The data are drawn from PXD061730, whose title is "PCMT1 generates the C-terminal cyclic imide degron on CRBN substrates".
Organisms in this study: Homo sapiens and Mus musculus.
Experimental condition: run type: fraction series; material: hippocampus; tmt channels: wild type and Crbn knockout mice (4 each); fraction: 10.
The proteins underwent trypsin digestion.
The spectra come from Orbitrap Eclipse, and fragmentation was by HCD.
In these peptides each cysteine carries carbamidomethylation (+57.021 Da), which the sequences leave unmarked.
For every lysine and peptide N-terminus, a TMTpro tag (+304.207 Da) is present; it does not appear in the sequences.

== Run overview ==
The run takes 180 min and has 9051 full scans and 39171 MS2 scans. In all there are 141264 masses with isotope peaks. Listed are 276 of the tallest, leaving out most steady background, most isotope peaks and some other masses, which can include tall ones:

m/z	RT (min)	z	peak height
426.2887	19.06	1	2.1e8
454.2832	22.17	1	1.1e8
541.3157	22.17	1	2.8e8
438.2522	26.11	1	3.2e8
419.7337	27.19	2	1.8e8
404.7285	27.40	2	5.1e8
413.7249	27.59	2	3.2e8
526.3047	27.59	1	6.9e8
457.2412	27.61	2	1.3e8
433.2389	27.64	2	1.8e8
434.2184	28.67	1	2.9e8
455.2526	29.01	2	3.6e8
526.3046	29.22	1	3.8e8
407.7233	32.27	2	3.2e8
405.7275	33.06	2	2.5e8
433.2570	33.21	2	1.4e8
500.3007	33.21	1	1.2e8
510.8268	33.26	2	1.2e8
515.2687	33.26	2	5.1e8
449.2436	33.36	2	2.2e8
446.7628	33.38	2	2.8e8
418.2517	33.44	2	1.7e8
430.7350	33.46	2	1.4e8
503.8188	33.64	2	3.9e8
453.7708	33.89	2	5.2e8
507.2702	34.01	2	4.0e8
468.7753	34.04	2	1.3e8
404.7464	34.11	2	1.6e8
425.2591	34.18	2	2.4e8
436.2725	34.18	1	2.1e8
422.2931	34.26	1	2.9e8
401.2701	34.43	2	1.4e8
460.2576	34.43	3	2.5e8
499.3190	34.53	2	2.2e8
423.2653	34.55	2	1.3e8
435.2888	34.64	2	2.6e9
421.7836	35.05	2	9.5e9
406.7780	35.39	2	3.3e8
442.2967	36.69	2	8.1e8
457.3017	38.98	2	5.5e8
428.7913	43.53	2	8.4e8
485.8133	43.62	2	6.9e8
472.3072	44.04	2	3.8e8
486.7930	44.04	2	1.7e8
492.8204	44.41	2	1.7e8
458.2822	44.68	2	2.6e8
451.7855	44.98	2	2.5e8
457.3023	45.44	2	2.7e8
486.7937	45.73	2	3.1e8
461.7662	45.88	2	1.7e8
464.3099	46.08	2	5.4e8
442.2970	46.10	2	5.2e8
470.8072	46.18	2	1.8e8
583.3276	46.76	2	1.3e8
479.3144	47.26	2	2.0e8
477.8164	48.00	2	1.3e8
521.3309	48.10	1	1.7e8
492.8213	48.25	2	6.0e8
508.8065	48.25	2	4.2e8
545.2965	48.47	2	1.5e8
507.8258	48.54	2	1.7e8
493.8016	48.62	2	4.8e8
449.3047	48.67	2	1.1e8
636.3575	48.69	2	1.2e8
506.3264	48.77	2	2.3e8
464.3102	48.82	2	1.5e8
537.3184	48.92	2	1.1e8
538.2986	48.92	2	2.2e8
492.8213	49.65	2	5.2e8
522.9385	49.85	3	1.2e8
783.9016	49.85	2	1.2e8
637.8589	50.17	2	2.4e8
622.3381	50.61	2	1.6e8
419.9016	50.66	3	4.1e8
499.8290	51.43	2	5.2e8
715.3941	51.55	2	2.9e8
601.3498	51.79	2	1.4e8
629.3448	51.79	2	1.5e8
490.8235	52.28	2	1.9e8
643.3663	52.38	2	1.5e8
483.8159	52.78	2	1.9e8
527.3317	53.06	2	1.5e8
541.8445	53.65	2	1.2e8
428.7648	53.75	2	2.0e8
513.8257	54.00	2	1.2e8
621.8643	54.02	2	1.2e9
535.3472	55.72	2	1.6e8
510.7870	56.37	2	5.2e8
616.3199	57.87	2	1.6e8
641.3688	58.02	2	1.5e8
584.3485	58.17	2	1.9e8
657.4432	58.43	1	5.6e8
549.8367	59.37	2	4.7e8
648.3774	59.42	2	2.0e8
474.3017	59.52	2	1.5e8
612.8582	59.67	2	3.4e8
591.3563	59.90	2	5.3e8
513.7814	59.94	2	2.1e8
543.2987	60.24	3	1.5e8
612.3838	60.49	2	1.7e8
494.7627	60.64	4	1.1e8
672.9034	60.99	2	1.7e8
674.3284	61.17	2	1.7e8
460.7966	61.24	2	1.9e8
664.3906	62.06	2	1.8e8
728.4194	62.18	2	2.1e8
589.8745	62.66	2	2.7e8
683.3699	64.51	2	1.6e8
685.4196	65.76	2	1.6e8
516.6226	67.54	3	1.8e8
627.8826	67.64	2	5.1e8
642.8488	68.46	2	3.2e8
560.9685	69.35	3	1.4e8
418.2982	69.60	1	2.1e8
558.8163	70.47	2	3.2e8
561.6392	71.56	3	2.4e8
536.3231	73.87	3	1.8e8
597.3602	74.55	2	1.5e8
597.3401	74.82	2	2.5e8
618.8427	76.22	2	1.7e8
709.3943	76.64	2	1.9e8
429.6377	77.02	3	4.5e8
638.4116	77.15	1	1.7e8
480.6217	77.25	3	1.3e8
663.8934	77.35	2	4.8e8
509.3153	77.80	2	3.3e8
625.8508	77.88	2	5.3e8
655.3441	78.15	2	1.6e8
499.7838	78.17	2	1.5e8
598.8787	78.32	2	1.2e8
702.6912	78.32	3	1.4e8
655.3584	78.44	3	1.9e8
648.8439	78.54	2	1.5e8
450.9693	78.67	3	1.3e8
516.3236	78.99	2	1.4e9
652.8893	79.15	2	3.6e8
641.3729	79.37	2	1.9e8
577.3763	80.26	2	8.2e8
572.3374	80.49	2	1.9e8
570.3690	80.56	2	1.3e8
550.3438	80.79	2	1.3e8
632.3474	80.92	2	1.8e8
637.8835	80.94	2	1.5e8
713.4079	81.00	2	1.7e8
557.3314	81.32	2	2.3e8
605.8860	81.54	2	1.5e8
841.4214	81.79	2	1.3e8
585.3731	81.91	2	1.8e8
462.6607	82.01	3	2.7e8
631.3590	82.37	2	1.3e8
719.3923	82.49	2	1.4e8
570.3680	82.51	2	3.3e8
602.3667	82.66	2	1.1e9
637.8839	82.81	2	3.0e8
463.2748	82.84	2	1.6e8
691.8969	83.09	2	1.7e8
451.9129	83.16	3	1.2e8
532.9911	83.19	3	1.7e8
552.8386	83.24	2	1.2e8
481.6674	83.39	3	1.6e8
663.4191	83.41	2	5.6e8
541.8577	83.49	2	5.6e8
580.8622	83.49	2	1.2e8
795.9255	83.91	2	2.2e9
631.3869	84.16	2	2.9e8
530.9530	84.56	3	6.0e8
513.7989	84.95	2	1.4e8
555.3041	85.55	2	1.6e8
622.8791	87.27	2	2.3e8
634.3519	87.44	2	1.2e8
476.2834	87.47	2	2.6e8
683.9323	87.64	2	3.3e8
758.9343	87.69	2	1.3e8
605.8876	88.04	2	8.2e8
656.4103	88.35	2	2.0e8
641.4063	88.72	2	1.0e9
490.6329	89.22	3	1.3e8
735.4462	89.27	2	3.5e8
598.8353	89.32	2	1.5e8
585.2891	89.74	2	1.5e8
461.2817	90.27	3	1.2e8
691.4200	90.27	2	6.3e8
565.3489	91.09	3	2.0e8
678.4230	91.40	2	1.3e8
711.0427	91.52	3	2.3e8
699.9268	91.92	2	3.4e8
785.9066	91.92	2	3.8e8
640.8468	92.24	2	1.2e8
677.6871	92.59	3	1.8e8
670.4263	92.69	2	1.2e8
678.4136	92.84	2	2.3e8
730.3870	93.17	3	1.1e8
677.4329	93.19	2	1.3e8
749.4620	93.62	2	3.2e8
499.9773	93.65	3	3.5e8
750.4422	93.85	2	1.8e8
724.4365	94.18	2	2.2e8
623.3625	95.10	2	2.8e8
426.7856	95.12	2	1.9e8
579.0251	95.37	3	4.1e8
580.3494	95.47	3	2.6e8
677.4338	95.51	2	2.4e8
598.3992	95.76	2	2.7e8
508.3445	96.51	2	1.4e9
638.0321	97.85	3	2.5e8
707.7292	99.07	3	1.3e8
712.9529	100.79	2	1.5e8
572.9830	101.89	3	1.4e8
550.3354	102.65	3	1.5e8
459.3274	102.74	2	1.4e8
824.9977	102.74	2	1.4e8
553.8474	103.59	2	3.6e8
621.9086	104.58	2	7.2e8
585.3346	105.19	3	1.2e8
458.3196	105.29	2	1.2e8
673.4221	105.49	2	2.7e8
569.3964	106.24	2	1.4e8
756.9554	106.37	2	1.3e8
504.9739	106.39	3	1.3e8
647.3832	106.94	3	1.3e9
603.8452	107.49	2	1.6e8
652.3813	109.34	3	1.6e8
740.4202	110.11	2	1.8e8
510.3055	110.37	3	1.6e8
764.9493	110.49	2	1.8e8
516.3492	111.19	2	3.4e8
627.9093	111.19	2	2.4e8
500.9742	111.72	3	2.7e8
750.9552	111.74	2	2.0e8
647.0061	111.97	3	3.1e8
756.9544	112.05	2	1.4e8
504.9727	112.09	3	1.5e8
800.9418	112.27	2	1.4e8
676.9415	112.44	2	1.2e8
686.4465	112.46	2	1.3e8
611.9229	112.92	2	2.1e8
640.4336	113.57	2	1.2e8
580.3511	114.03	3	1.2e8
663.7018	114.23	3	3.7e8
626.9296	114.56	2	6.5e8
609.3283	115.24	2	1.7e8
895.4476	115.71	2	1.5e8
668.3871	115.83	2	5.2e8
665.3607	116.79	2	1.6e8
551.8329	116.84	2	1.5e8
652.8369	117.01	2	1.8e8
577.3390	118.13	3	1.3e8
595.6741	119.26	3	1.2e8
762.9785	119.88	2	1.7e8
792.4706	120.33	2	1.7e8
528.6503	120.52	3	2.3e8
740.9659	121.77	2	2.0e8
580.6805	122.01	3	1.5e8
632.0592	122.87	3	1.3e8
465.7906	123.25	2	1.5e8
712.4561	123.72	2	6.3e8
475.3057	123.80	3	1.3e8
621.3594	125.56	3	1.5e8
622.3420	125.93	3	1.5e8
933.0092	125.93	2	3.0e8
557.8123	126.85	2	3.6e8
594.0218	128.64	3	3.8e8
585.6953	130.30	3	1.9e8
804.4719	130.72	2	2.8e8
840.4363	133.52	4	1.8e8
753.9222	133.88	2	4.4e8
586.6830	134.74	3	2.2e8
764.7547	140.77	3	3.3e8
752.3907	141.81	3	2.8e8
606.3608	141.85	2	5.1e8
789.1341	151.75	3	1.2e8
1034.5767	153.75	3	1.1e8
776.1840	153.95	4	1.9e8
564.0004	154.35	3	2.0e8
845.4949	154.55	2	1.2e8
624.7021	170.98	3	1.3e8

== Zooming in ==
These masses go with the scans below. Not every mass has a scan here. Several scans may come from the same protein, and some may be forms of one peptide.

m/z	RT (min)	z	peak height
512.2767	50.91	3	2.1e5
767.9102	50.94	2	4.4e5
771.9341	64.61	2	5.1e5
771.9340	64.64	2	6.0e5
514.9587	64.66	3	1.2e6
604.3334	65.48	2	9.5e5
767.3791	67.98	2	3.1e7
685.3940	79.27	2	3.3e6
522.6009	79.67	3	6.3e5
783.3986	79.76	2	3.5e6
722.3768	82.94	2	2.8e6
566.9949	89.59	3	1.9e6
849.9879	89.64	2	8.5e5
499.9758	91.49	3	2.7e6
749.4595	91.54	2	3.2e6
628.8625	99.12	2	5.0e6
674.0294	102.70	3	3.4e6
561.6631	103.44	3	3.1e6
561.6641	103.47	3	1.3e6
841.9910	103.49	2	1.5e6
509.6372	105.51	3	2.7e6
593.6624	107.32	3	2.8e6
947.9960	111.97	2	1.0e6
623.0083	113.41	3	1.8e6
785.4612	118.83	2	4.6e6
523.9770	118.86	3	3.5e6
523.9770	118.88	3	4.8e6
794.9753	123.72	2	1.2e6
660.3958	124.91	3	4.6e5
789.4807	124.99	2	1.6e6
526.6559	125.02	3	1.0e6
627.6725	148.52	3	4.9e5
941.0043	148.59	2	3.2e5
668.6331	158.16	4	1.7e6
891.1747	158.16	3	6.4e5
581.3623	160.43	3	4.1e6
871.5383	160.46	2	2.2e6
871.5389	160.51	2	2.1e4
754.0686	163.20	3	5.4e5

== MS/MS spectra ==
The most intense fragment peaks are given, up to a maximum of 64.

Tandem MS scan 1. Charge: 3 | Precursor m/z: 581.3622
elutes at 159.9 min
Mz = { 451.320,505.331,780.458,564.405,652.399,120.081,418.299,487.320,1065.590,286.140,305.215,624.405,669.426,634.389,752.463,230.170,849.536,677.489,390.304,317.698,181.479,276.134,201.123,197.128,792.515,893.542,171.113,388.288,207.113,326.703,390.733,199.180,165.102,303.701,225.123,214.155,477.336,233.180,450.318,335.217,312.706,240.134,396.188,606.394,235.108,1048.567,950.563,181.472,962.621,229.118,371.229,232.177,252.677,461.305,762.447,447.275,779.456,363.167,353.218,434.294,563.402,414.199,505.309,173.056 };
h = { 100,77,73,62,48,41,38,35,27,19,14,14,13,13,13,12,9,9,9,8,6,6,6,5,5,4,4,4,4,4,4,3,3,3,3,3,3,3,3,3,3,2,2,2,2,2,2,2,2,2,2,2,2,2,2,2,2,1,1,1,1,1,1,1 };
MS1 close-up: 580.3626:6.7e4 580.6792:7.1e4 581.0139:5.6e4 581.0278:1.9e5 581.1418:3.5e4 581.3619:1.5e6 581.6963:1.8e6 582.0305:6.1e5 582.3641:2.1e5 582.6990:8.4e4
Candidate: LSFQLGDLLK (confident, 99%)
Protein: Receptor-type tyrosine-protein phosphatase N2 (Ptprn2, P80560)
Peak labels: y1 at 451.320, y2 at 564.405, y3 at 677.489, y4 at 792.515, y5 at 849.536, y6 at 962.621, b1 at 418.299, b2 at 505.331, b3 at 652.399, b4 at 780.458, b5 at 893.542, b6 at 950.563, b7 at 1065.590, y1-NH3 at 434.294, b2-H2O at 487.320, b3-H2O at 634.389, b4-H2O at 762.447, b7-NH3 at 1048.567, a1 at 390.304, a2 at 477.336, a3 at 624.405, a4 at 752.463, int LG at 171.113, int GD at 173.056, int DL-CO at 201.123, int SF-CO at 207.113, int DL at 229.118, int SF at 235.108, int FQ at 276.134, int LGD at 286.140, int SFQ at 363.167, int QLGD at 414.199, imm(F) at 120.081, cleaved tag at 305.215

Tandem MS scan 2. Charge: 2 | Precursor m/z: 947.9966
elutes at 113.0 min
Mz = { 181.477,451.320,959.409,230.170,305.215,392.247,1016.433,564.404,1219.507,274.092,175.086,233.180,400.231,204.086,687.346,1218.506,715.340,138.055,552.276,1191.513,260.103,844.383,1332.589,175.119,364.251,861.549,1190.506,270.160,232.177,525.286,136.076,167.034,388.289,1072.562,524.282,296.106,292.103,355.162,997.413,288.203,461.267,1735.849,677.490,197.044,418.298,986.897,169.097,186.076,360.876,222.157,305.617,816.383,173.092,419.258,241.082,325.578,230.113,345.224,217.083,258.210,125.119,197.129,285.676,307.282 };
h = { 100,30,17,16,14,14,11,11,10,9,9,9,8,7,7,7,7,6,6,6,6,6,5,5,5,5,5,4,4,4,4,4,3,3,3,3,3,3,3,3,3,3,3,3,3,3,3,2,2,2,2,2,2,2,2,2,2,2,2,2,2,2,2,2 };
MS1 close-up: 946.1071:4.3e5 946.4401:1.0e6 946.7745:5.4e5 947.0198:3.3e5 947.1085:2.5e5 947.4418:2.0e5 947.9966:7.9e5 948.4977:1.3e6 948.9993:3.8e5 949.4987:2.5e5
Candidate: no reliable match

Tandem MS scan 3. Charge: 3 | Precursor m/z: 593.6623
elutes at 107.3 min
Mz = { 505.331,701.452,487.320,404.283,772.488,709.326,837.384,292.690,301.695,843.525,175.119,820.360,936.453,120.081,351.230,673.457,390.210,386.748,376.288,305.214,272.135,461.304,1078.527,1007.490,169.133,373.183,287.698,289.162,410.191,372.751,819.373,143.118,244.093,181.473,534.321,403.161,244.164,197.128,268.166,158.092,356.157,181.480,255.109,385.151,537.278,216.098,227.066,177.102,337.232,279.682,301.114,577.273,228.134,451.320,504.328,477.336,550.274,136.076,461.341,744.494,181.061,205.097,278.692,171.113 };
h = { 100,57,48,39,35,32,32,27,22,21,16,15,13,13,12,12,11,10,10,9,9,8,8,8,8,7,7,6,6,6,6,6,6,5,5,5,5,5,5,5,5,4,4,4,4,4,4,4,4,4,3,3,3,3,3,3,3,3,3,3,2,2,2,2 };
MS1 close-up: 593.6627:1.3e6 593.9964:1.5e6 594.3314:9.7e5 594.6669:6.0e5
Candidate: VTPVAAVQDGFTNR (confident, 99%)
Protein: Secretogranin-3 (Scg3, P47867)
Peak labels: y1 at 175.119, y2 at 289.162, y3 at 390.210, y4 at 537.278, y6 at 709.326, y7 at 837.384, y8 at 936.453, y9 at 1007.490, y10 at 1078.527, b1 at 404.283, b2 at 505.331, b4 at 701.452, b5 at 772.488, b6 at 843.525, y1-NH3 at 158.092, y2-NH3 at 272.135, y3-NH3 at 373.183, y5-NH3 at 577.273, y7-H2O at 819.373, y7-NH3 at 820.360, y7-H2O^2+ at 410.191, b2-H2O at 487.320, a1 at 376.288, a2 at 477.336, a4 at 673.457, a5 at 744.494, int VA-CO at 143.118, int PV-CO at 169.133, int VA at 171.113, int GF-CO at 177.102, int PV at 197.128, int GF at 205.097, int TN at 216.098, int VQ at 228.134, int QD at 244.093, int PVA at 268.166, int QDG at 301.114, imm(F) at 120.081, cleaved tag at 305.214

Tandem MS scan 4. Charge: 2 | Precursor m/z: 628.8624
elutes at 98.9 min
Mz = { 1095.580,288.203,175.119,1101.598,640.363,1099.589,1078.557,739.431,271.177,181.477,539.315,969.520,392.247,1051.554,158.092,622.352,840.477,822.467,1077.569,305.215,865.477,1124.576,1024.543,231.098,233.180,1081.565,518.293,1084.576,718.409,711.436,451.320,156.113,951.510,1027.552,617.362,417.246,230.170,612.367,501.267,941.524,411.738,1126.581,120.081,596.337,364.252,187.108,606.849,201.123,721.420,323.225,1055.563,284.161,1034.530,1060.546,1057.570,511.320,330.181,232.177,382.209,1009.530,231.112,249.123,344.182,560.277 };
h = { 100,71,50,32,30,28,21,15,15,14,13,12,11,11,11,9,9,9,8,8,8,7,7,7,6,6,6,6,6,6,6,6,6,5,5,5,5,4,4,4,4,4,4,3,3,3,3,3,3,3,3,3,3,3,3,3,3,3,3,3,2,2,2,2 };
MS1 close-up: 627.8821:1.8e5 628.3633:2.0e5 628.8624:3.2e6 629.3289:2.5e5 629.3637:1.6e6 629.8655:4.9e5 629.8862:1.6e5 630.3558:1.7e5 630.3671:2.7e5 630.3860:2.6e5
Candidate: SFTVTELR (confident, 99%)
Protein: Endoribonuclease LACTB2 (Lactb2, Q99KR3)
Peak labels: y1 at 175.119, y2 at 288.203, y3 at 417.246, y4 at 518.293, y5 at 617.362, y6 at 718.409, y7 at 865.477, b1 at 392.247, b2 at 539.315, b3 at 640.363, b4 at 739.431, b5 at 840.477, b6 at 969.520, y1-NH3 at 158.092, y2-NH3 at 271.177, y4-NH3 at 501.267, b3-H2O at 622.352, b4-H2O at 721.420, b5-H2O at 822.467, b6-H2O at 951.510, a1 at 364.252, a2 at 511.320, a3 at 612.367, a4 at 711.436, a6 at 941.524, int TV at 201.123, int TE at 231.098, int FT-H2O at 231.112, int FT at 249.123, int TEL at 344.182, imm(F) at 120.081, cleaved tag at 305.215

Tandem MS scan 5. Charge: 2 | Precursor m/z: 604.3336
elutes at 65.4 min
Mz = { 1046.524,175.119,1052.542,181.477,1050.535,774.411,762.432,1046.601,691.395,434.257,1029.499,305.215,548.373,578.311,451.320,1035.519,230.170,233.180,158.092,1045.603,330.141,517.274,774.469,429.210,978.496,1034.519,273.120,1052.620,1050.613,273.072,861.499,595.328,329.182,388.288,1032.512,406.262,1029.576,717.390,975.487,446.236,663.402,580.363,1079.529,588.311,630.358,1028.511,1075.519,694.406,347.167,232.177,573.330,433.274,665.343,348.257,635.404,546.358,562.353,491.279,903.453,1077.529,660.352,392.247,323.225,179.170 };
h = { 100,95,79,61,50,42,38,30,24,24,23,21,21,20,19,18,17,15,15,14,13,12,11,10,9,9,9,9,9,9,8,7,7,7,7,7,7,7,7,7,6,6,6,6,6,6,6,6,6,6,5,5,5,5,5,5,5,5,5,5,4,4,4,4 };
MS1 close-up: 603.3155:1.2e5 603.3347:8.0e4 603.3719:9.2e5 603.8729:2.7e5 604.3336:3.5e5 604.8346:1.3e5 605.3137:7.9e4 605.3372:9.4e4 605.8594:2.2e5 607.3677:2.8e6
Candidate: EGSLAVGDR (confident, 99%)
Protein: Disks large homolog 5 (Dlg5, E9Q9R9)
Peak labels: y1 at 175.119, y3 at 347.167, y4 at 446.236, y5 at 517.274, y6 at 630.358, y7 at 717.390, y8 at 774.411, b1 at 434.257, b2 at 491.279, b3 at 578.311, b4 at 691.395, b5 at 762.432, b6 at 861.499, y1-NH3 at 158.092, y2-NH3 at 273.120, y3-NH3 at 330.141, y4-NH3 at 429.210, a1 at 406.262, a4 at 663.402, precursor-H2O^2+ at 595.328, int GSLA at 329.182, cleaved tag at 305.215

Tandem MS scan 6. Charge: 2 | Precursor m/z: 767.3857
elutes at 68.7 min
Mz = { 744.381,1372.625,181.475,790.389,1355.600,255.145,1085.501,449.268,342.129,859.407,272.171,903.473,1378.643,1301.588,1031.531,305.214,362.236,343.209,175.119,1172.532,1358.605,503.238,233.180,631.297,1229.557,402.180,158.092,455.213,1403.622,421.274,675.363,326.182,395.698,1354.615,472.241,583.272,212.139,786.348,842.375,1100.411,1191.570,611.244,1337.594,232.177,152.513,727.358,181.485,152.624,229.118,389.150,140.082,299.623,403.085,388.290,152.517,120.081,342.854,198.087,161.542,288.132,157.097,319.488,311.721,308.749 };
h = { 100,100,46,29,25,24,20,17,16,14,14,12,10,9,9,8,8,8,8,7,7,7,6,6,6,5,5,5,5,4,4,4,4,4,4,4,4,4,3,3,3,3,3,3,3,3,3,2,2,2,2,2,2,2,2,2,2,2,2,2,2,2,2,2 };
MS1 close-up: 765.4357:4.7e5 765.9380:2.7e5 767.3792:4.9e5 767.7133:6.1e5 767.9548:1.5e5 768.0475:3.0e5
Candidate: GSPEDLQCAPR (confident, 99%)
Protein: Receptor-type tyrosine-protein kinase FLT3 (Flt3, Q3UEW6)
Peak labels: y1 at 175.119, y2 at 272.171, y3 at 343.209, y4 at 503.238, y5 at 631.297, y6 at 744.381, y7 at 859.407, y9 at 1085.501, y10 at 1172.532, b1 at 362.236, b2 at 449.268, b4 at 675.363, b5 at 790.389, b6 at 903.473, b7 at 1031.531, b8 at 1191.570, y1-NH3 at 158.092, y2-NH3 at 255.145, y3-NH3 at 326.182, y6-NH3 at 727.358, y7-NH3 at 842.375, a2 at 421.274, int DL at 229.118, int PED at 342.129, int LQC at 402.180, int PEDL at 455.213, int PEDLQ at 583.272, cleaved tag at 305.214

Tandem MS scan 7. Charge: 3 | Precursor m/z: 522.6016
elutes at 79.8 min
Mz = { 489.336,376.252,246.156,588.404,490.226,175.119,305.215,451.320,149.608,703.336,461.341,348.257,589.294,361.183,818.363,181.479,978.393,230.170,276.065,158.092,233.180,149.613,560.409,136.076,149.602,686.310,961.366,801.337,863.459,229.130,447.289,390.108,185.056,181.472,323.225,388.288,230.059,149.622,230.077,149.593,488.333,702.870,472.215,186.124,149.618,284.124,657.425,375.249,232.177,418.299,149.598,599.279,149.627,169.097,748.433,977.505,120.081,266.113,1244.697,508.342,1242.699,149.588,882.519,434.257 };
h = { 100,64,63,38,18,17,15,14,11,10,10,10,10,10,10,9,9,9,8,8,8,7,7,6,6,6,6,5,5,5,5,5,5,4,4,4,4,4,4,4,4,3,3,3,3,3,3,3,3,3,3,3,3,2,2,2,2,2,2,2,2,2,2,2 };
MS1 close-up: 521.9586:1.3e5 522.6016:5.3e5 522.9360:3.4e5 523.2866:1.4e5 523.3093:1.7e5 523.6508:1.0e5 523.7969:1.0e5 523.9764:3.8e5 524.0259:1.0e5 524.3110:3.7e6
Candidate: ALVCDNVEDAR (confident, 99%)
Protein: Structural maintenance of chromosomes protein 1A (Smc1a, Q9CU62)
Peak labels: y1 at 175.119, y2 at 246.156, y3 at 361.183, y4 at 490.226, y5 at 589.294, y6 at 703.336, y7 at 818.363, y8 at 978.393, b1 at 376.252, b2 at 489.336, b3 at 588.404, b4 at 748.433, b5 at 863.459, b6 at 977.505, y1-NH3 at 158.092, y2-NH3 at 229.130, y4-H2O at 472.215, y6-NH3 at 686.310, y7-NH3 at 801.337, y8-NH3 at 961.366, a1 at 348.257, a2 at 461.341, a3 at 560.409, int DN at 230.077, int CD at 276.065, int CDN at 390.108, cleaved tag at 305.215

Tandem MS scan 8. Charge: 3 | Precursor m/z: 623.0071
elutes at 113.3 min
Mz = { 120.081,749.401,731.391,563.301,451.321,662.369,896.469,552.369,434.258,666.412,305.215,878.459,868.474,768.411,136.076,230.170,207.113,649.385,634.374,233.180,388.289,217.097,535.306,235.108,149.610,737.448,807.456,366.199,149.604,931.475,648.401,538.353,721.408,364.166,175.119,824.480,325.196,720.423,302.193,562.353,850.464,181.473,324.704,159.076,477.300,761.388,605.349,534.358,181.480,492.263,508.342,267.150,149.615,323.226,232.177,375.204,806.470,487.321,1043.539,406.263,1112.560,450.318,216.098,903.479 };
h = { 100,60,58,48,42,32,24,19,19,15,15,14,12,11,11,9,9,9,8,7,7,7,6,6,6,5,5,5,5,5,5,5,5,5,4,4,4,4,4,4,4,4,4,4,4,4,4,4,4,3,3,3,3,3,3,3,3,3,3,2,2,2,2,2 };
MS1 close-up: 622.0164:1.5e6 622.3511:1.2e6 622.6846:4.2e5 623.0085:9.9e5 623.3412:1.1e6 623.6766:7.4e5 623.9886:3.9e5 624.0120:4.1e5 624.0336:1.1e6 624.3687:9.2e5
Candidate: EEVSFFSANTK (confident, 99%)
Protein: Inactive phospholipase C-like protein 2 (Plcl2, Q8K394)
Peak labels: y1 at 451.321, y2 at 552.369, y3 at 666.412, y4 at 737.448, y5 at 824.480, b1 at 434.258, b2 at 563.301, b3 at 662.369, b4 at 749.401, b5 at 896.469, b6 at 1043.539, y2-H2O at 534.358, y3-H2O at 648.401, y3-NH3 at 649.385, y3-H2O^2+ at 324.704, y3-NH3^2+ at 325.196, y4-NH3 at 720.423, y5-H2O at 806.470, y5-NH3 at 807.456, b4-H2O at 731.391, b5-H2O at 878.459, b7-H2O at 1112.560, a1 at 406.263, a2 at 535.306, a3 at 634.374, a4 at 721.408, a5 at 868.474, int SA at 159.076, int SF-CO at 207.113, int NT at 216.098, int SF-H2O at 217.097, int SF at 235.108, imm(F) at 120.081, cleaved tag at 305.215

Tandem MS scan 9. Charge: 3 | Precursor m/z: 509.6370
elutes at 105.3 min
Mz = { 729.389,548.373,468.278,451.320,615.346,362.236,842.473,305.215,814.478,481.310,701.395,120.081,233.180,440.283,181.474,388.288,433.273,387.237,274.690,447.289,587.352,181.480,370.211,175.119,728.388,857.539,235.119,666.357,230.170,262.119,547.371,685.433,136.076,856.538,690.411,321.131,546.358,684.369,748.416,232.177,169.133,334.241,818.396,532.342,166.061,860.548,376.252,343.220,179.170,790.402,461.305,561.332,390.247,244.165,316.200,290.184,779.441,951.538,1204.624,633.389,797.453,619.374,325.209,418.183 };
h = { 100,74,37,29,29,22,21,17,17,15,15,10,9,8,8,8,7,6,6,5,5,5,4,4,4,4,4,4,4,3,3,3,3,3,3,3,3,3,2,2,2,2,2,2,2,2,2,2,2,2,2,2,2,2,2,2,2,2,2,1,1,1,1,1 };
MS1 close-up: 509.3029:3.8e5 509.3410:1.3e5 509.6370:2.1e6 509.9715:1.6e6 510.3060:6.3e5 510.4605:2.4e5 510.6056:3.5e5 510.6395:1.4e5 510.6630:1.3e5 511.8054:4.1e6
Candidate: YFNIHPK (confident, 99%)
Protein: Pleckstrin homology domain-containing family D member 1 (Plekhd1, B2RPU2)
Peak labels: y1 at 451.320, y2 at 548.373, y2^2+ at 274.690, y3 at 685.433, y3^2+ at 343.220, b1 at 468.278, b2 at 615.346, b3 at 729.389, b4 at 842.473, a1 at 440.283, a2 at 587.352, a3 at 701.395, a4 at 814.478, int HP at 235.119, int FN at 262.119, imm(F) at 120.081, imm(Y) at 136.076, cleaved tag at 305.215

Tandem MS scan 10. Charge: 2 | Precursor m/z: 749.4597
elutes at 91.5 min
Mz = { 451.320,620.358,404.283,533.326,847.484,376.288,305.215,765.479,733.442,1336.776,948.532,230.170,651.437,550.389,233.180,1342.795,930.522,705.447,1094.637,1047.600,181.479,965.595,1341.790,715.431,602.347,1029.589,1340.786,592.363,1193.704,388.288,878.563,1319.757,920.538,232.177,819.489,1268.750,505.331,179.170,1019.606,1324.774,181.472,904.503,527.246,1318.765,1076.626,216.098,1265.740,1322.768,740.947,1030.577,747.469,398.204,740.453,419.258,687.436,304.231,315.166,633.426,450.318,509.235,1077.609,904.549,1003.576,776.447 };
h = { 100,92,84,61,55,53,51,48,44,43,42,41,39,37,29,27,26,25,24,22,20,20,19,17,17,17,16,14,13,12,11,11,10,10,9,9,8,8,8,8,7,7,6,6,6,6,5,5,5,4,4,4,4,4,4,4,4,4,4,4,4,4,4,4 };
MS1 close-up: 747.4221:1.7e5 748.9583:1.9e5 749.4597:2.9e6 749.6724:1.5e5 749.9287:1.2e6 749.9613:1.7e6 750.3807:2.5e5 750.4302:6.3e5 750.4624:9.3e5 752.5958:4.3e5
Candidate: VESINTVK (confident, 99%)
Protein: RalBP1-associated Eps domain-containing protein 1 (Reps1, O54916)
Peak labels: y1 at 451.320, y2 at 550.389, y3 at 651.437, y4 at 765.479, y5 at 878.563, y6 at 965.595, y7 at 1094.637, b1 at 404.283, b2 at 533.326, b3 at 620.358, b4 at 733.442, b5 at 847.484, b6 at 948.532, b7 at 1047.600, y3-H2O at 633.426, y4-H2O at 747.469, y7-H2O at 1076.626, y7-NH3 at 1077.609, b3-H2O at 602.347, b4-H2O at 715.431, b6-H2O at 930.522, b7-H2O at 1029.589, b7-NH3 at 1030.577, a1 at 376.288, a2 at 505.331, a3 at 592.363, a4 at 705.447, a5 at 819.489, a6 at 920.538, a7 at 1019.606, precursor-H2O^2+ at 740.453, precursor-NH3^2+ at 740.947, int NT at 216.098, int SIN at 315.166, cleaved tag at 305.215

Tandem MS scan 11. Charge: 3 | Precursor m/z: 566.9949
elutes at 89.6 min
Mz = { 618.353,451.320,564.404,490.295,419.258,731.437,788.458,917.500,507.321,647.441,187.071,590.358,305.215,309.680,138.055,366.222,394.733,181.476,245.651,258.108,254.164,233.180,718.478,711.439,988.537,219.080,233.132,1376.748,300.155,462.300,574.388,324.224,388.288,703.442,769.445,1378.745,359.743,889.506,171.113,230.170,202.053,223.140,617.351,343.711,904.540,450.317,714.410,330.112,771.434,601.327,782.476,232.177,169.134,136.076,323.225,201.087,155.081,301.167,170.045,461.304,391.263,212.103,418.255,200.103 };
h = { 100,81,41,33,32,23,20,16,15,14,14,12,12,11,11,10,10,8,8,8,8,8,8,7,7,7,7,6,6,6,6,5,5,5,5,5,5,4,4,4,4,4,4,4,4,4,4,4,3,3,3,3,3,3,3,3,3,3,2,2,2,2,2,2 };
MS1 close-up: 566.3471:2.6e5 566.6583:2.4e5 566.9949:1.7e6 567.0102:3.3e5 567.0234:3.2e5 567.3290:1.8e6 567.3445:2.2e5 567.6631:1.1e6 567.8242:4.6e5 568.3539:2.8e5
Candidate: NAQLGEAM[Oxidation]IK (confident, 99%)
Protein: Pleckstrin homology domain-containing family D member 1 (Plekhd1, B2RPU2)
Peak labels: y1 at 451.320, y2 at 564.404, y3 at 711.439, y4 at 782.476, b1 at 419.258, b2 at 490.295, b3 at 618.353, b4 at 731.437, b5 at 788.458, b6 at 917.500, b7 at 988.537, y3-CH4SO at 647.441, y4-CH4SO at 718.478, y6-CH4SO at 904.540, b3-NH3 at 601.327, b4-NH3 at 714.410, b5-NH3 at 771.434, a1 at 391.263, a2 at 462.300, a3 at 590.358, a4 at 703.442, a6 at 889.506, int LG at 171.113, int GE at 187.071, int AQ at 200.103, int EA at 201.087, int AM[Oxidation] at 219.080, int GEA at 258.108, int LGE at 300.155, cleaved tag at 305.215

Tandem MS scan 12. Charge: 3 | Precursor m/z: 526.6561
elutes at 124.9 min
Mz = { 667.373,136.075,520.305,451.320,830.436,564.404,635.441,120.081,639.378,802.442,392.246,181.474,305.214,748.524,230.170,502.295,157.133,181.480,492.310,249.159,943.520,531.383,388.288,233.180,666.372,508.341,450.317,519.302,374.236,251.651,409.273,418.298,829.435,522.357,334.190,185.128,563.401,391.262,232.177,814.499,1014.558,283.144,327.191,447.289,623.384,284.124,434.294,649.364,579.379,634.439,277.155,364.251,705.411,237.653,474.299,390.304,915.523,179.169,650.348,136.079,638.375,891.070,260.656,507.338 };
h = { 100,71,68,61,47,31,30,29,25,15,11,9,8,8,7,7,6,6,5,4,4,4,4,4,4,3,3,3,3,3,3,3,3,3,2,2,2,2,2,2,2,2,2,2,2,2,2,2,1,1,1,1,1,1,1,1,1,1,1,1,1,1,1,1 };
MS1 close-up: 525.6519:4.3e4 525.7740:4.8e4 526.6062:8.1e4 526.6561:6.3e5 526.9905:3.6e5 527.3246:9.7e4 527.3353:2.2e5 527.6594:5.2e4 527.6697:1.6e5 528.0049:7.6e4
Candidate: SQFYIALK (confident, 99%)
Protein: RalBP1-associated Eps domain-containing protein 1 (Reps1, O54916)
Peak labels: y1 at 451.320, y2 at 564.404, y3 at 635.441, y4 at 748.524, b1 at 392.246, b2 at 520.305, b3 at 667.373, b4 at 830.436, b5 at 943.520, b6 at 1014.558, y1-NH3 at 434.294, b2-H2O at 502.295, b3-H2O at 649.364, b3-NH3 at 650.348, a1 at 364.251, a2 at 492.310, a3 at 639.378, a4 at 802.442, a5 at 915.523, int IA-CO at 157.133, int IA at 185.128, int YI-CO at 249.159, int YI at 277.155, imm(F) at 120.081, imm(Y) at 136.075, cleaved tag at 305.214

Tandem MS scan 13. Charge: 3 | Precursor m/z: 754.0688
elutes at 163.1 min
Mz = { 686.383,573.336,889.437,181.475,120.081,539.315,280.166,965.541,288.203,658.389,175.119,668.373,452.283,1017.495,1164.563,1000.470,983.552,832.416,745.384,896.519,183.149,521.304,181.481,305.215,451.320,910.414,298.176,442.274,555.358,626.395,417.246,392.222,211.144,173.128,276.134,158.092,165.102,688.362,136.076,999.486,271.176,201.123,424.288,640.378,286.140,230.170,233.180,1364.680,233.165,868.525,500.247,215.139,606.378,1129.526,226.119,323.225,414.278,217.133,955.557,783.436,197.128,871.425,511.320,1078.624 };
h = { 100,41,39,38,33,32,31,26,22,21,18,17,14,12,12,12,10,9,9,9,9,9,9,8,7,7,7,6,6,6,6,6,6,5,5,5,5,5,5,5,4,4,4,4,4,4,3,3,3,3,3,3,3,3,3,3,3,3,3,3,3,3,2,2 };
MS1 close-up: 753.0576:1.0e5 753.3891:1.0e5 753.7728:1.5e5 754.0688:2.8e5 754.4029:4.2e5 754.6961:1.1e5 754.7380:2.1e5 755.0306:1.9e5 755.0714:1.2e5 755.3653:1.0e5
Candidate: FSFPLSLFQGSGDGVEIR (confident, 99%)
Protein: Translation initiation factor eIF2B subunit epsilon (Eif2b5, Q8CHW4)
Peak labels: y1 at 175.119, y2 at 288.203, y3 at 417.246, y5 at 573.336, y6 at 688.362, y7 at 745.384, y8 at 832.416, y9 at 889.437, y10 at 1017.495, y11 at 1164.563, y13 at 1364.680, b1 at 452.283, b2 at 539.315, b3 at 686.383, b4 at 783.436, b5 at 896.519, b6 at 983.552, y1-NH3 at 158.092, y2-NH3 at 271.176, y9-H2O at 871.425, y10-H2O at 999.486, y10-NH3 at 1000.470, y10-H2O^2+ at 500.247, b2-H2O at 521.304, b3-H2O at 668.373, b6-H2O at 965.541, b7-H2O at 1078.624, a1 at 424.288, a2 at 511.320, a3 at 658.389, a5 at 868.525, a6 at 955.557, int LS-CO at 173.128, int PL-CO at 183.149, int LS at 201.123, int PL at 211.144, int FQ at 276.134, int PLS-H2O at 280.166, int GVE at 286.140, int PLS at 298.176, imm(F) at 120.081, cleaved tag at 305.215

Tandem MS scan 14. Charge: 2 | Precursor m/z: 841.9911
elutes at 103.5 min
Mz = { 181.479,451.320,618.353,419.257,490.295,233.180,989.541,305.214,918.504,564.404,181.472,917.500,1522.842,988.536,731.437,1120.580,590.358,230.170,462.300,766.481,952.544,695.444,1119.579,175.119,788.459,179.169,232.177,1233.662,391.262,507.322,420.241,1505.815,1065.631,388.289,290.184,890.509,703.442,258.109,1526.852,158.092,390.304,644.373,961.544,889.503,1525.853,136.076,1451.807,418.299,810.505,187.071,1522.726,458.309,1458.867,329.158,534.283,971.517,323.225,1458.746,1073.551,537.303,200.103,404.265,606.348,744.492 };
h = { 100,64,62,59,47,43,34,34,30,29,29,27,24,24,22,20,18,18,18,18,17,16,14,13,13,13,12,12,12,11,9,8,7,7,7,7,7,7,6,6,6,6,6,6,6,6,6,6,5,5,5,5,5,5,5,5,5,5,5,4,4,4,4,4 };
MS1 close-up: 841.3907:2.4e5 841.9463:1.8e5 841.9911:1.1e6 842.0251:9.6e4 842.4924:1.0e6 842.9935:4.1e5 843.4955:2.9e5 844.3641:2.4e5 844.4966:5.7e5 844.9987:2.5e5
Relative to scan 11, the neutral mass is about 16.00 Da lighter. The peaks in common include that scan's b2, b3, b4, b5, b6, b7, y1 and y2. Shifted by that mass: scan 11's y3 to 695.444, y4 to 766.481.
Candidate: NAQLGEAMIK (confident, 99%)
Protein: Pleckstrin homology domain-containing family D member 1 (Plekhd1, B2RPU2)
Peak labels: y1 at 451.320, y2 at 564.404, y3 at 695.444, y4 at 766.481, y6 at 952.544, y7 at 1065.631, b1 at 419.257, b2 at 490.295, b3 at 618.353, b4 at 731.437, b5 at 788.459, b6 at 917.500, b7 at 988.536, b8 at 1119.579, b7-NH3 at 971.517, a1 at 391.262, a2 at 462.300, a3 at 590.358, a4 at 703.442, a6 at 889.503, int GE at 187.071, int AQ at 200.103, int GEA at 258.109, cleaved tag at 305.214, b6 M+1 at 918.504

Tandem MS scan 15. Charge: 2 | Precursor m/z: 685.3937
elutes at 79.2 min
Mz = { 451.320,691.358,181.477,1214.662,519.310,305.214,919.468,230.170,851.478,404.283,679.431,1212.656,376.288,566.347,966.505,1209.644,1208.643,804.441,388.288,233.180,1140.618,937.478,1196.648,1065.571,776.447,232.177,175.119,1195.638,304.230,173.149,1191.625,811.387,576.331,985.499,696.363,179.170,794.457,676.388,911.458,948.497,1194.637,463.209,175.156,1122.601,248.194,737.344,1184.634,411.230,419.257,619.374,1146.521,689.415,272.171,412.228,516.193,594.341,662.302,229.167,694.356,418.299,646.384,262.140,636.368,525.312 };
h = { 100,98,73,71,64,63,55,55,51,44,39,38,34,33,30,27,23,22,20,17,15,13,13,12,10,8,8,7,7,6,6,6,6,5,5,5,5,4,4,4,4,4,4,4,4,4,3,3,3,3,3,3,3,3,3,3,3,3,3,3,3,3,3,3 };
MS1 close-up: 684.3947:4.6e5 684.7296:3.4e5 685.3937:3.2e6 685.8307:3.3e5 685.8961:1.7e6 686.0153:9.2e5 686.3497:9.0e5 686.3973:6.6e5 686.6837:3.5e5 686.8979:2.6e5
Candidate: VDGDIDK (confident, 99%)
Protein: Receptor-type tyrosine-protein phosphatase N2 (Ptprn2, P80560)
Peak labels: y1 at 451.320, y2 at 566.347, y3 at 679.431, y4 at 794.457, y5 at 851.478, y6 at 966.505, b1 at 404.283, b2 at 519.310, b3 at 576.331, b4 at 691.358, b5 at 804.441, b6 at 919.468, y4-H2O at 776.447, y6-H2O at 948.497, a1 at 376.288, precursor-H2O^2+ at 676.388, cleaved tag at 305.214

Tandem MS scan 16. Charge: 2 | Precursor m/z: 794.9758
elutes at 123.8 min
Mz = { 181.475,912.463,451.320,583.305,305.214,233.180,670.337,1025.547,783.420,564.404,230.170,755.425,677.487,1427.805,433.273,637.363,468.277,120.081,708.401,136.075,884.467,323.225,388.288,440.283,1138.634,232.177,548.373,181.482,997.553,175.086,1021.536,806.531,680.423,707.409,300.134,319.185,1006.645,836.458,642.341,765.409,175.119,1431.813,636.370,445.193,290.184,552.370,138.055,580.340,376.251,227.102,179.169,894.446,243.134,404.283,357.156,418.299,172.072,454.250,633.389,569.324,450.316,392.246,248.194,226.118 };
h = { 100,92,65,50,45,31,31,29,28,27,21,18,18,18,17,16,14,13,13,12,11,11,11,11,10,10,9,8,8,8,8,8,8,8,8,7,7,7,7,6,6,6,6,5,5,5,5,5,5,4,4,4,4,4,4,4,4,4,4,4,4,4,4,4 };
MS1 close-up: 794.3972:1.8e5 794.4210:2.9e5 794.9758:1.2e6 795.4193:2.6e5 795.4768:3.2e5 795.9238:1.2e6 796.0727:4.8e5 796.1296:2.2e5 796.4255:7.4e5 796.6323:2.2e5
Candidate: YDSLEILK (confident, 99%)
Protein: Ectonucleotide pyrophosphatase/phosphodiesterase family member 1 (Enpp1, P06802)
Peak labels: y1 at 451.320, y2 at 564.404, y3 at 677.487, y4 at 806.531, y6 at 1006.645, b1 at 468.277, b2 at 583.305, b3 at 670.337, b4 at 783.420, b5 at 912.463, b6 at 1025.547, b7 at 1138.634, b4-H2O at 765.409, b5-H2O at 894.446, a1 at 440.283, a3 at 642.341, a4 at 755.425, a5 at 884.467, a6 at 997.553, int LE at 243.134, int DSLE at 445.193, imm(Y) at 136.075, cleaved tag at 305.214

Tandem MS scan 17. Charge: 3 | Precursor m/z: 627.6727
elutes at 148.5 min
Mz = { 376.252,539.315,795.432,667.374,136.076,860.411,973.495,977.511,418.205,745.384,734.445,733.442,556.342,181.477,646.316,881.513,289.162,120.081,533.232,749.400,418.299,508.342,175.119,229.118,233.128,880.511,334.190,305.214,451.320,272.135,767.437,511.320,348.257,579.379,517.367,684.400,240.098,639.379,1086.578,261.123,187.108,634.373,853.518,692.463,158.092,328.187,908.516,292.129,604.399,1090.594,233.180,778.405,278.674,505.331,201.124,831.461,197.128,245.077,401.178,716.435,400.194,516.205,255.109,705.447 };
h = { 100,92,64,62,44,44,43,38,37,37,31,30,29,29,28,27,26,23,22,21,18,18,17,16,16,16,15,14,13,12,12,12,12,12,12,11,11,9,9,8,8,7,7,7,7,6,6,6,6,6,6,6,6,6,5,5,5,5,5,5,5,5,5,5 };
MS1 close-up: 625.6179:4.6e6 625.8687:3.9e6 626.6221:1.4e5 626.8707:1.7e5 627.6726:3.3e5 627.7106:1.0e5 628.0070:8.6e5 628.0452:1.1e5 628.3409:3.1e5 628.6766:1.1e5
Candidate: AYQQILDVLDENR (confident, 99%)
Protein: Mitochondrial fission factor (Mff, A0A1S6GWG0)
Peak labels: y1 at 175.119, y2 at 289.162, y3 at 418.205, y4 at 533.232, y5 at 646.316, y6 at 745.384, y7 at 860.411, y8 at 973.495, y9 at 1086.578, b1 at 376.252, b2 at 539.315, b3 at 667.374, b4 at 795.432, b5 at 908.516, y1-NH3 at 158.092, y2-NH3 at 272.135, y3-H2O at 400.194, y3-NH3 at 401.178, y4-NH3 at 516.205, b4-NH3 at 778.405, a1 at 348.257, a2 at 511.320, a3 at 639.379, a4 at 767.437, int LD-CO at 201.124, int LD at 229.118, int DE at 245.077, int YQ at 292.129, int LDV at 328.187, imm(Y) at 136.076, cleaved tag at 305.214

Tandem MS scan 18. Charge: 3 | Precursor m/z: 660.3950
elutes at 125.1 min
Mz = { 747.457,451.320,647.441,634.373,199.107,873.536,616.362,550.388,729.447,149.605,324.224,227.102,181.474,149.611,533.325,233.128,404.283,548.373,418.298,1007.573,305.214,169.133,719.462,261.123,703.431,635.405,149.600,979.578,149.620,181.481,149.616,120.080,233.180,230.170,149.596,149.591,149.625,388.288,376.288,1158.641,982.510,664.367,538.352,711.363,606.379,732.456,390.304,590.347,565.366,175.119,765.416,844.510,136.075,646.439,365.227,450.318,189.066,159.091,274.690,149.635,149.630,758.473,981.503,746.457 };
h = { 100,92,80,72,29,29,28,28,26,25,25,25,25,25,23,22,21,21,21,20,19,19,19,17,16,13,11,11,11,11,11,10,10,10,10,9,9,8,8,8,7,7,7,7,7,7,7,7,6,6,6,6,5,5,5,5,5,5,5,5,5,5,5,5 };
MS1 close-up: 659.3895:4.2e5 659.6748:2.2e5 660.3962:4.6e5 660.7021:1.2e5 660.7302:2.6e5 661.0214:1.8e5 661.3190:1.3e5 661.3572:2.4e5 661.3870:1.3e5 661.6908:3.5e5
Candidate: VETLPYVPEPVK (confident, 99%)
Protein: Protein ELYS (Ahctf1, Q8CJF7)
Peak labels: y1 at 451.320, y2 at 550.388, y3 at 647.441, y3^2+ at 324.224, y5 at 873.536, b1 at 404.283, b2 at 533.325, b3 at 634.373, b4 at 747.457, b5 at 844.510, b6 at 1007.573, y4-H2O at 758.473, b3-H2O at 616.362, b4-H2O at 729.447, a1 at 376.288, a3 at 606.379, a4 at 719.462, a6 at 979.578, int PE-CO at 199.107, int PE at 227.102, int PY-CO at 233.128, int PY at 261.123, imm(Y) at 136.075, cleaved tag at 305.214

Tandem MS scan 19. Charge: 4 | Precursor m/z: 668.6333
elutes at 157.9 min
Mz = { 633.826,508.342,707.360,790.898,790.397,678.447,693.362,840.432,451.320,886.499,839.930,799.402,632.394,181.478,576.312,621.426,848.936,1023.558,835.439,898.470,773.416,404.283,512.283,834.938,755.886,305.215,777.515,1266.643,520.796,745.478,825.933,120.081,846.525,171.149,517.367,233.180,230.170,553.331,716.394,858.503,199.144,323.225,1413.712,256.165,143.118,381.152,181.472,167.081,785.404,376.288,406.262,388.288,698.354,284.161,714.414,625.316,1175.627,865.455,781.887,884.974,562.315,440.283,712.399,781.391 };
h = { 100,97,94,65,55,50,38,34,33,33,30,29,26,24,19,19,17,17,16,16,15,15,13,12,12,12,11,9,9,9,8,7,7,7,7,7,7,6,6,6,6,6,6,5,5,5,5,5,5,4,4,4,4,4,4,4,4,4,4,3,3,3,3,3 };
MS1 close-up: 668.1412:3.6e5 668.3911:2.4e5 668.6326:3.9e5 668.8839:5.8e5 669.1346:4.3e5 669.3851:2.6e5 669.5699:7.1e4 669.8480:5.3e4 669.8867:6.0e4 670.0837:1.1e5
Candidate: TFYGLHQDFPSVVVVGLGK (confident, 99%)
Protein: Cytosol aminopeptidase (Lap3, Q9CPY7)
Peak labels: y1 at 451.320, y2 at 508.342, y3 at 621.426, y4 at 678.447, y5 at 777.515, b1 at 406.262, b2 at 553.331, b3 at 716.394, b4 at 773.416, b5 at 886.499, b6 at 1023.558, b6^2+ at 512.283, b7^2+ at 576.312, b8 at 1266.643, b8^2+ at 633.826, b9 at 1413.712, b9^2+ at 707.360, b10^2+ at 755.886, b11^2+ at 799.402, b12^2+ at 848.936, b13^2+ at 898.470, b8-NH3^2+ at 625.316, b9-H2O^2+ at 698.354, b11-H2O^2+ at 790.397, b12-H2O^2+ at 839.930, a5 at 858.503, int VV-CO at 171.149, int VV at 199.144, int VVG at 256.165, int PSV at 284.161, int HQD at 381.152, imm(F) at 120.081, cleaved tag at 305.215, b11-H2O^2+ M+1 at 790.898, b12-H2O^2+ M+1 at 840.432

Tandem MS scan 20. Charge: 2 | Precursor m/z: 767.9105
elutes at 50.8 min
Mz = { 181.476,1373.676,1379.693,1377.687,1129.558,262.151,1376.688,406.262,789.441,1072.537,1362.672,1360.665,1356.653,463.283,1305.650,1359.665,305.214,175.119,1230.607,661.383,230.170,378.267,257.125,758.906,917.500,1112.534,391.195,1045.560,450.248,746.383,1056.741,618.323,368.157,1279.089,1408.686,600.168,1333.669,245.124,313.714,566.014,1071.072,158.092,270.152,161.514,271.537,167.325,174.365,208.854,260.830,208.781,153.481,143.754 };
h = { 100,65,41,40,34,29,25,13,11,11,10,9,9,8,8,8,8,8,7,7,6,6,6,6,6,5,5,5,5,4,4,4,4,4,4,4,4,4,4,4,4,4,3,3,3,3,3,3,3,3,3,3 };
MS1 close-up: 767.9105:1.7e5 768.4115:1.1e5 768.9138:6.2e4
Candidate: TGPTQQQVESR (confident, 99%)
Protein: MAPK regulated corepressor interacting protein 2 (Mcrip2, Q9CQB2)
Peak labels: y1 at 175.119, y2 at 262.151, y3 at 391.195, y5 at 618.323, y6 at 746.383, y9 at 1072.537, y10 at 1129.558, b1 at 406.262, b2 at 463.283, b4 at 661.383, b5 at 789.441, b6 at 917.500, b7 at 1045.560, y1-NH3 at 158.092, y2-NH3 at 245.124, y10-NH3 at 1112.534, a1 at 378.267, precursor-H2O^2+ at 758.906, cleaved tag at 305.214

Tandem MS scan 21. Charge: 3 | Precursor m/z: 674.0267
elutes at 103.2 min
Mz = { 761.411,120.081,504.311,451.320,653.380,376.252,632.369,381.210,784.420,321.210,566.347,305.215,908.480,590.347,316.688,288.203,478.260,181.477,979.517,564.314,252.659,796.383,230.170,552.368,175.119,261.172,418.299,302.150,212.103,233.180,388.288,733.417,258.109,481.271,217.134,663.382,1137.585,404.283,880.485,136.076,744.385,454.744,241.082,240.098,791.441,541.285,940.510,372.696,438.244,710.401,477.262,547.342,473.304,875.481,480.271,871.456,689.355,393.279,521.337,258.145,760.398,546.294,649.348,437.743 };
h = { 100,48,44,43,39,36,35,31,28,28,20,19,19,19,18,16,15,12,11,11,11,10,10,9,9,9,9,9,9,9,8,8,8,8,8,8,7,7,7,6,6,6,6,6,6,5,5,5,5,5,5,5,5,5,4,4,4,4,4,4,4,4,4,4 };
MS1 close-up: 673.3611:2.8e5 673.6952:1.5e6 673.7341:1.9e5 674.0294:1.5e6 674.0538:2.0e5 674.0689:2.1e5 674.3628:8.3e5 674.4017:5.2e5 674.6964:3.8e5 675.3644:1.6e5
Candidate: AQQEFATGVMSN[Deamidated]K (confident, 99%)
Protein: Secretory carrier-associated membrane protein 1 (Scamp1, Q8K021)
Peak labels: y1 at 451.320, y2 at 566.347, y3 at 653.380, y4 at 784.420, y6 at 940.510, b1 at 376.252, b2 at 504.311, b3 at 632.369, b4 at 761.411, b5 at 908.480, b6 at 979.517, b8 at 1137.585, b4-NH3 at 744.385, a4 at 733.417, a5 at 880.485, int QE-H2O at 240.098, int QE at 258.109, int TGV at 258.145, imm(F) at 120.081, cleaved tag at 305.215

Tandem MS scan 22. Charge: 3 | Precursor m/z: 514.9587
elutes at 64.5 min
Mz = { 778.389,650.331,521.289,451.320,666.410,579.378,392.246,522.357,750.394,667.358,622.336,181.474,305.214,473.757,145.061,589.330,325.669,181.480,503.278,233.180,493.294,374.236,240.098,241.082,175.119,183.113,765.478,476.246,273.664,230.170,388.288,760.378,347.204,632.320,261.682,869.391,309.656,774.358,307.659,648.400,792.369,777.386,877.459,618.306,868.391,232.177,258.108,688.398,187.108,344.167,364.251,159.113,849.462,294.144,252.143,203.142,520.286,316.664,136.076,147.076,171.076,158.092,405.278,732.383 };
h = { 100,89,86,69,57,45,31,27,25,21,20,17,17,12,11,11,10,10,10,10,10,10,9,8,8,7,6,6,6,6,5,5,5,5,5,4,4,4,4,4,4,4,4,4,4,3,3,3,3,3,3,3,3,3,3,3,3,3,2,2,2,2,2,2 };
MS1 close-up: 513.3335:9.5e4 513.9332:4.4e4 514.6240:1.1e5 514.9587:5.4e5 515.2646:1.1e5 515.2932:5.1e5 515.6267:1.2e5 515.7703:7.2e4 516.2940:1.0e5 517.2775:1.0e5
Candidate: SEEQVSGAK (confident, 99%)
Protein: 2-hydroxyacyl-CoA lyase 1 (Hacl1, Q9QXE0)
Peak labels: y1 at 451.320, y2 at 522.357, y2^2+ at 261.682, y3 at 579.378, y4 at 666.410, y5 at 765.478, b1 at 392.246, b2 at 521.289, b3 at 650.331, b4 at 778.389, b5 at 877.459, y4-H2O at 648.400, y5-H2O^2+ at 374.236, b2-H2O at 503.278, b3-H2O at 632.320, b4-H2O at 760.378, a1 at 364.251, a2 at 493.294, a3 at 622.336, a4 at 750.394, a5 at 849.462, int SG at 145.061, int VS-CO at 159.113, int VS at 187.108, int EQ-H2O at 240.098, int EQ at 258.108, cleaved tag at 305.214

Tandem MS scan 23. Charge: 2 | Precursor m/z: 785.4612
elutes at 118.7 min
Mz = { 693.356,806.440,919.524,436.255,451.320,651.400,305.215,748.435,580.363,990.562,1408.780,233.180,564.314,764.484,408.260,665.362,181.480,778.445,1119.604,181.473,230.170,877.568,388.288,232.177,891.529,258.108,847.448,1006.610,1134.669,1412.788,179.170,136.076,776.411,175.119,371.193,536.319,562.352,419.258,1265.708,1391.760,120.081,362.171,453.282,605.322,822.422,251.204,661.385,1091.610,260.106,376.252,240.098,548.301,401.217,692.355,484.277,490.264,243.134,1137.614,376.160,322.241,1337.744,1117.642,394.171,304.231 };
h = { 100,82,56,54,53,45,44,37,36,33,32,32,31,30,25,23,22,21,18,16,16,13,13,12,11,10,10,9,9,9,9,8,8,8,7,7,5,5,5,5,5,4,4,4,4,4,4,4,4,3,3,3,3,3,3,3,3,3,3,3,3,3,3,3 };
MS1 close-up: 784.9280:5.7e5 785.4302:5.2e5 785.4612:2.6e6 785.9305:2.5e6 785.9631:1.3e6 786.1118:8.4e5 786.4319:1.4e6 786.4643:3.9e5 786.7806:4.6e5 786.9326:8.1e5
Candidate: MQELLAEK (confident, 99%)
Protein: Pleckstrin homology domain-containing family D member 1 (Plekhd1, B2RPU2)
Peak labels: y1 at 451.320, y2 at 580.363, y3 at 651.400, y4 at 764.484, y5 at 877.568, y6 at 1006.610, y7 at 1134.669, b1 at 436.255, b2 at 564.314, b3 at 693.356, b4 at 806.440, b5 at 919.524, b6 at 990.562, b7 at 1119.604, y2-H2O at 562.352, y7-NH3 at 1117.642, a1 at 408.260, a2 at 536.319, a3 at 665.362, a4 at 778.445, a5 at 891.529, a7 at 1091.610, int QE-H2O at 240.098, int EL at 243.134, int QE at 258.108, int QEL at 371.193, int QELL at 484.277, cleaved tag at 305.215

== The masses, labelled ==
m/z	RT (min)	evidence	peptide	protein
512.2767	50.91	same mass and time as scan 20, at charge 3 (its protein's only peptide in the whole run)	TGPTQQQVESR	Mcrip2 (rests on one peptide)
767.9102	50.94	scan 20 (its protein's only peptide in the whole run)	TGPTQQQVESR	Mcrip2 (rests on one peptide)
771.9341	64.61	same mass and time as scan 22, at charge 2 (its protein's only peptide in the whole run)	SEEQVSGAK	Hacl1 (rests on one peptide)
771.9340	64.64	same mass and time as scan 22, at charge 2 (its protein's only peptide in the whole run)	SEEQVSGAK	Hacl1 (rests on one peptide)
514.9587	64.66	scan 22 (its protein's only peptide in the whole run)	SEEQVSGAK	Hacl1 (rests on one peptide)
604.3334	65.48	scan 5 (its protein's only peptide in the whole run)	EGSLAVGDR	Dlg5 (rests on one peptide)
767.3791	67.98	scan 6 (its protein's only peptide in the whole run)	GSPEDLQCAPR	Flt3 (rests on one peptide)
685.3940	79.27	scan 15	VDGDIDK	Ptprn2
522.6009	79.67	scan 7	ALVCDNVEDAR	Smc1a
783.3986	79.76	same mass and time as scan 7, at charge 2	ALVCDNVEDAR	Smc1a
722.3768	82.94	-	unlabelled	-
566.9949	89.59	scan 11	NAQLGEAM[Oxidation]IK	Plekhd1
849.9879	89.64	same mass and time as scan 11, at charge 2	NAQLGEAM[Oxidation]IK	Plekhd1
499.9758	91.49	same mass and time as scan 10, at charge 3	VESINTVK	Reps1
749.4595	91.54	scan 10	VESINTVK	Reps1
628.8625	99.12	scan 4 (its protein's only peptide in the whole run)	SFTVTELR	Lactb2 (rests on one peptide)
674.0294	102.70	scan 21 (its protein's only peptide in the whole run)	AQQEFATGVMSN[Deamidated]K	Scamp1 (rests on one peptide)
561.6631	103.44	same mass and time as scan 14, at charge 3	NAQLGEAMIK	Plekhd1
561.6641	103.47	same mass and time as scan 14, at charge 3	NAQLGEAMIK	Plekhd1
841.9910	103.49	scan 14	NAQLGEAMIK	Plekhd1
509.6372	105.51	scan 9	YFNIHPK	Plekhd1
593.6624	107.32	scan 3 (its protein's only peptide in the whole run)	VTPVAAVQDGFTNR	Scg3 (rests on one peptide)
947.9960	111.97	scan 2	unlabelled	-
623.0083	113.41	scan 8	EEVSFFSANTK	Plcl2
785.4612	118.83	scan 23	MQELLAEK	Plekhd1
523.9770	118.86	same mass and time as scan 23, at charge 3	MQELLAEK	Plekhd1
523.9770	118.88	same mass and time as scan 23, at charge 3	MQELLAEK	Plekhd1
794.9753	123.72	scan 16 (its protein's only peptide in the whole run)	YDSLEILK	Enpp1 (rests on one peptide)
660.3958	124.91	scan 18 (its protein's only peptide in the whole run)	VETLPYVPEPVK	Ahctf1 (rests on one peptide)
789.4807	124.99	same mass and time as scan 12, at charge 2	SQFYIALK	Reps1
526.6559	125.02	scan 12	SQFYIALK	Reps1
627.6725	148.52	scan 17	AYQQILDVLDENR	Mff
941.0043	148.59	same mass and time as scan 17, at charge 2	AYQQILDVLDENR	Mff
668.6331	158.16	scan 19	TFYGLHQDFPSVVVVGLGK	Lap3
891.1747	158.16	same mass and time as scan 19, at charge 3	TFYGLHQDFPSVVVVGLGK	Lap3
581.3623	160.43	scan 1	LSFQLGDLLK	Ptprn2
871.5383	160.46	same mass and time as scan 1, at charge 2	LSFQLGDLLK	Ptprn2
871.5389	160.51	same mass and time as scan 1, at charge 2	LSFQLGDLLK	Ptprn2
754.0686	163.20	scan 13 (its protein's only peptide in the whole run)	FSFPLSLFQGSGDGVEIR	Eif2b5 (rests on one peptide)

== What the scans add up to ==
- Scans 1 and 15: 2 peptides of Receptor-type tyrosine-protein phosphatase N2 (Ptprn2, P80560). These scans cover residues 229-235 and 381-390 of its 1001 residues.
- Scans 9, 11, 14 and 23: 3 peptides of Pleckstrin homology domain-containing family D member 1 (Plekhd1, B2RPU2). These scans cover residues 75-81, 141-150 and 295-302 of its 505 residues.
- Scans 10 and 12: 2 peptides of RalBP1-associated Eps domain-containing protein 1 (Reps1, O54916). These scans cover residues 67-74 and 87-94 of its 795 residues.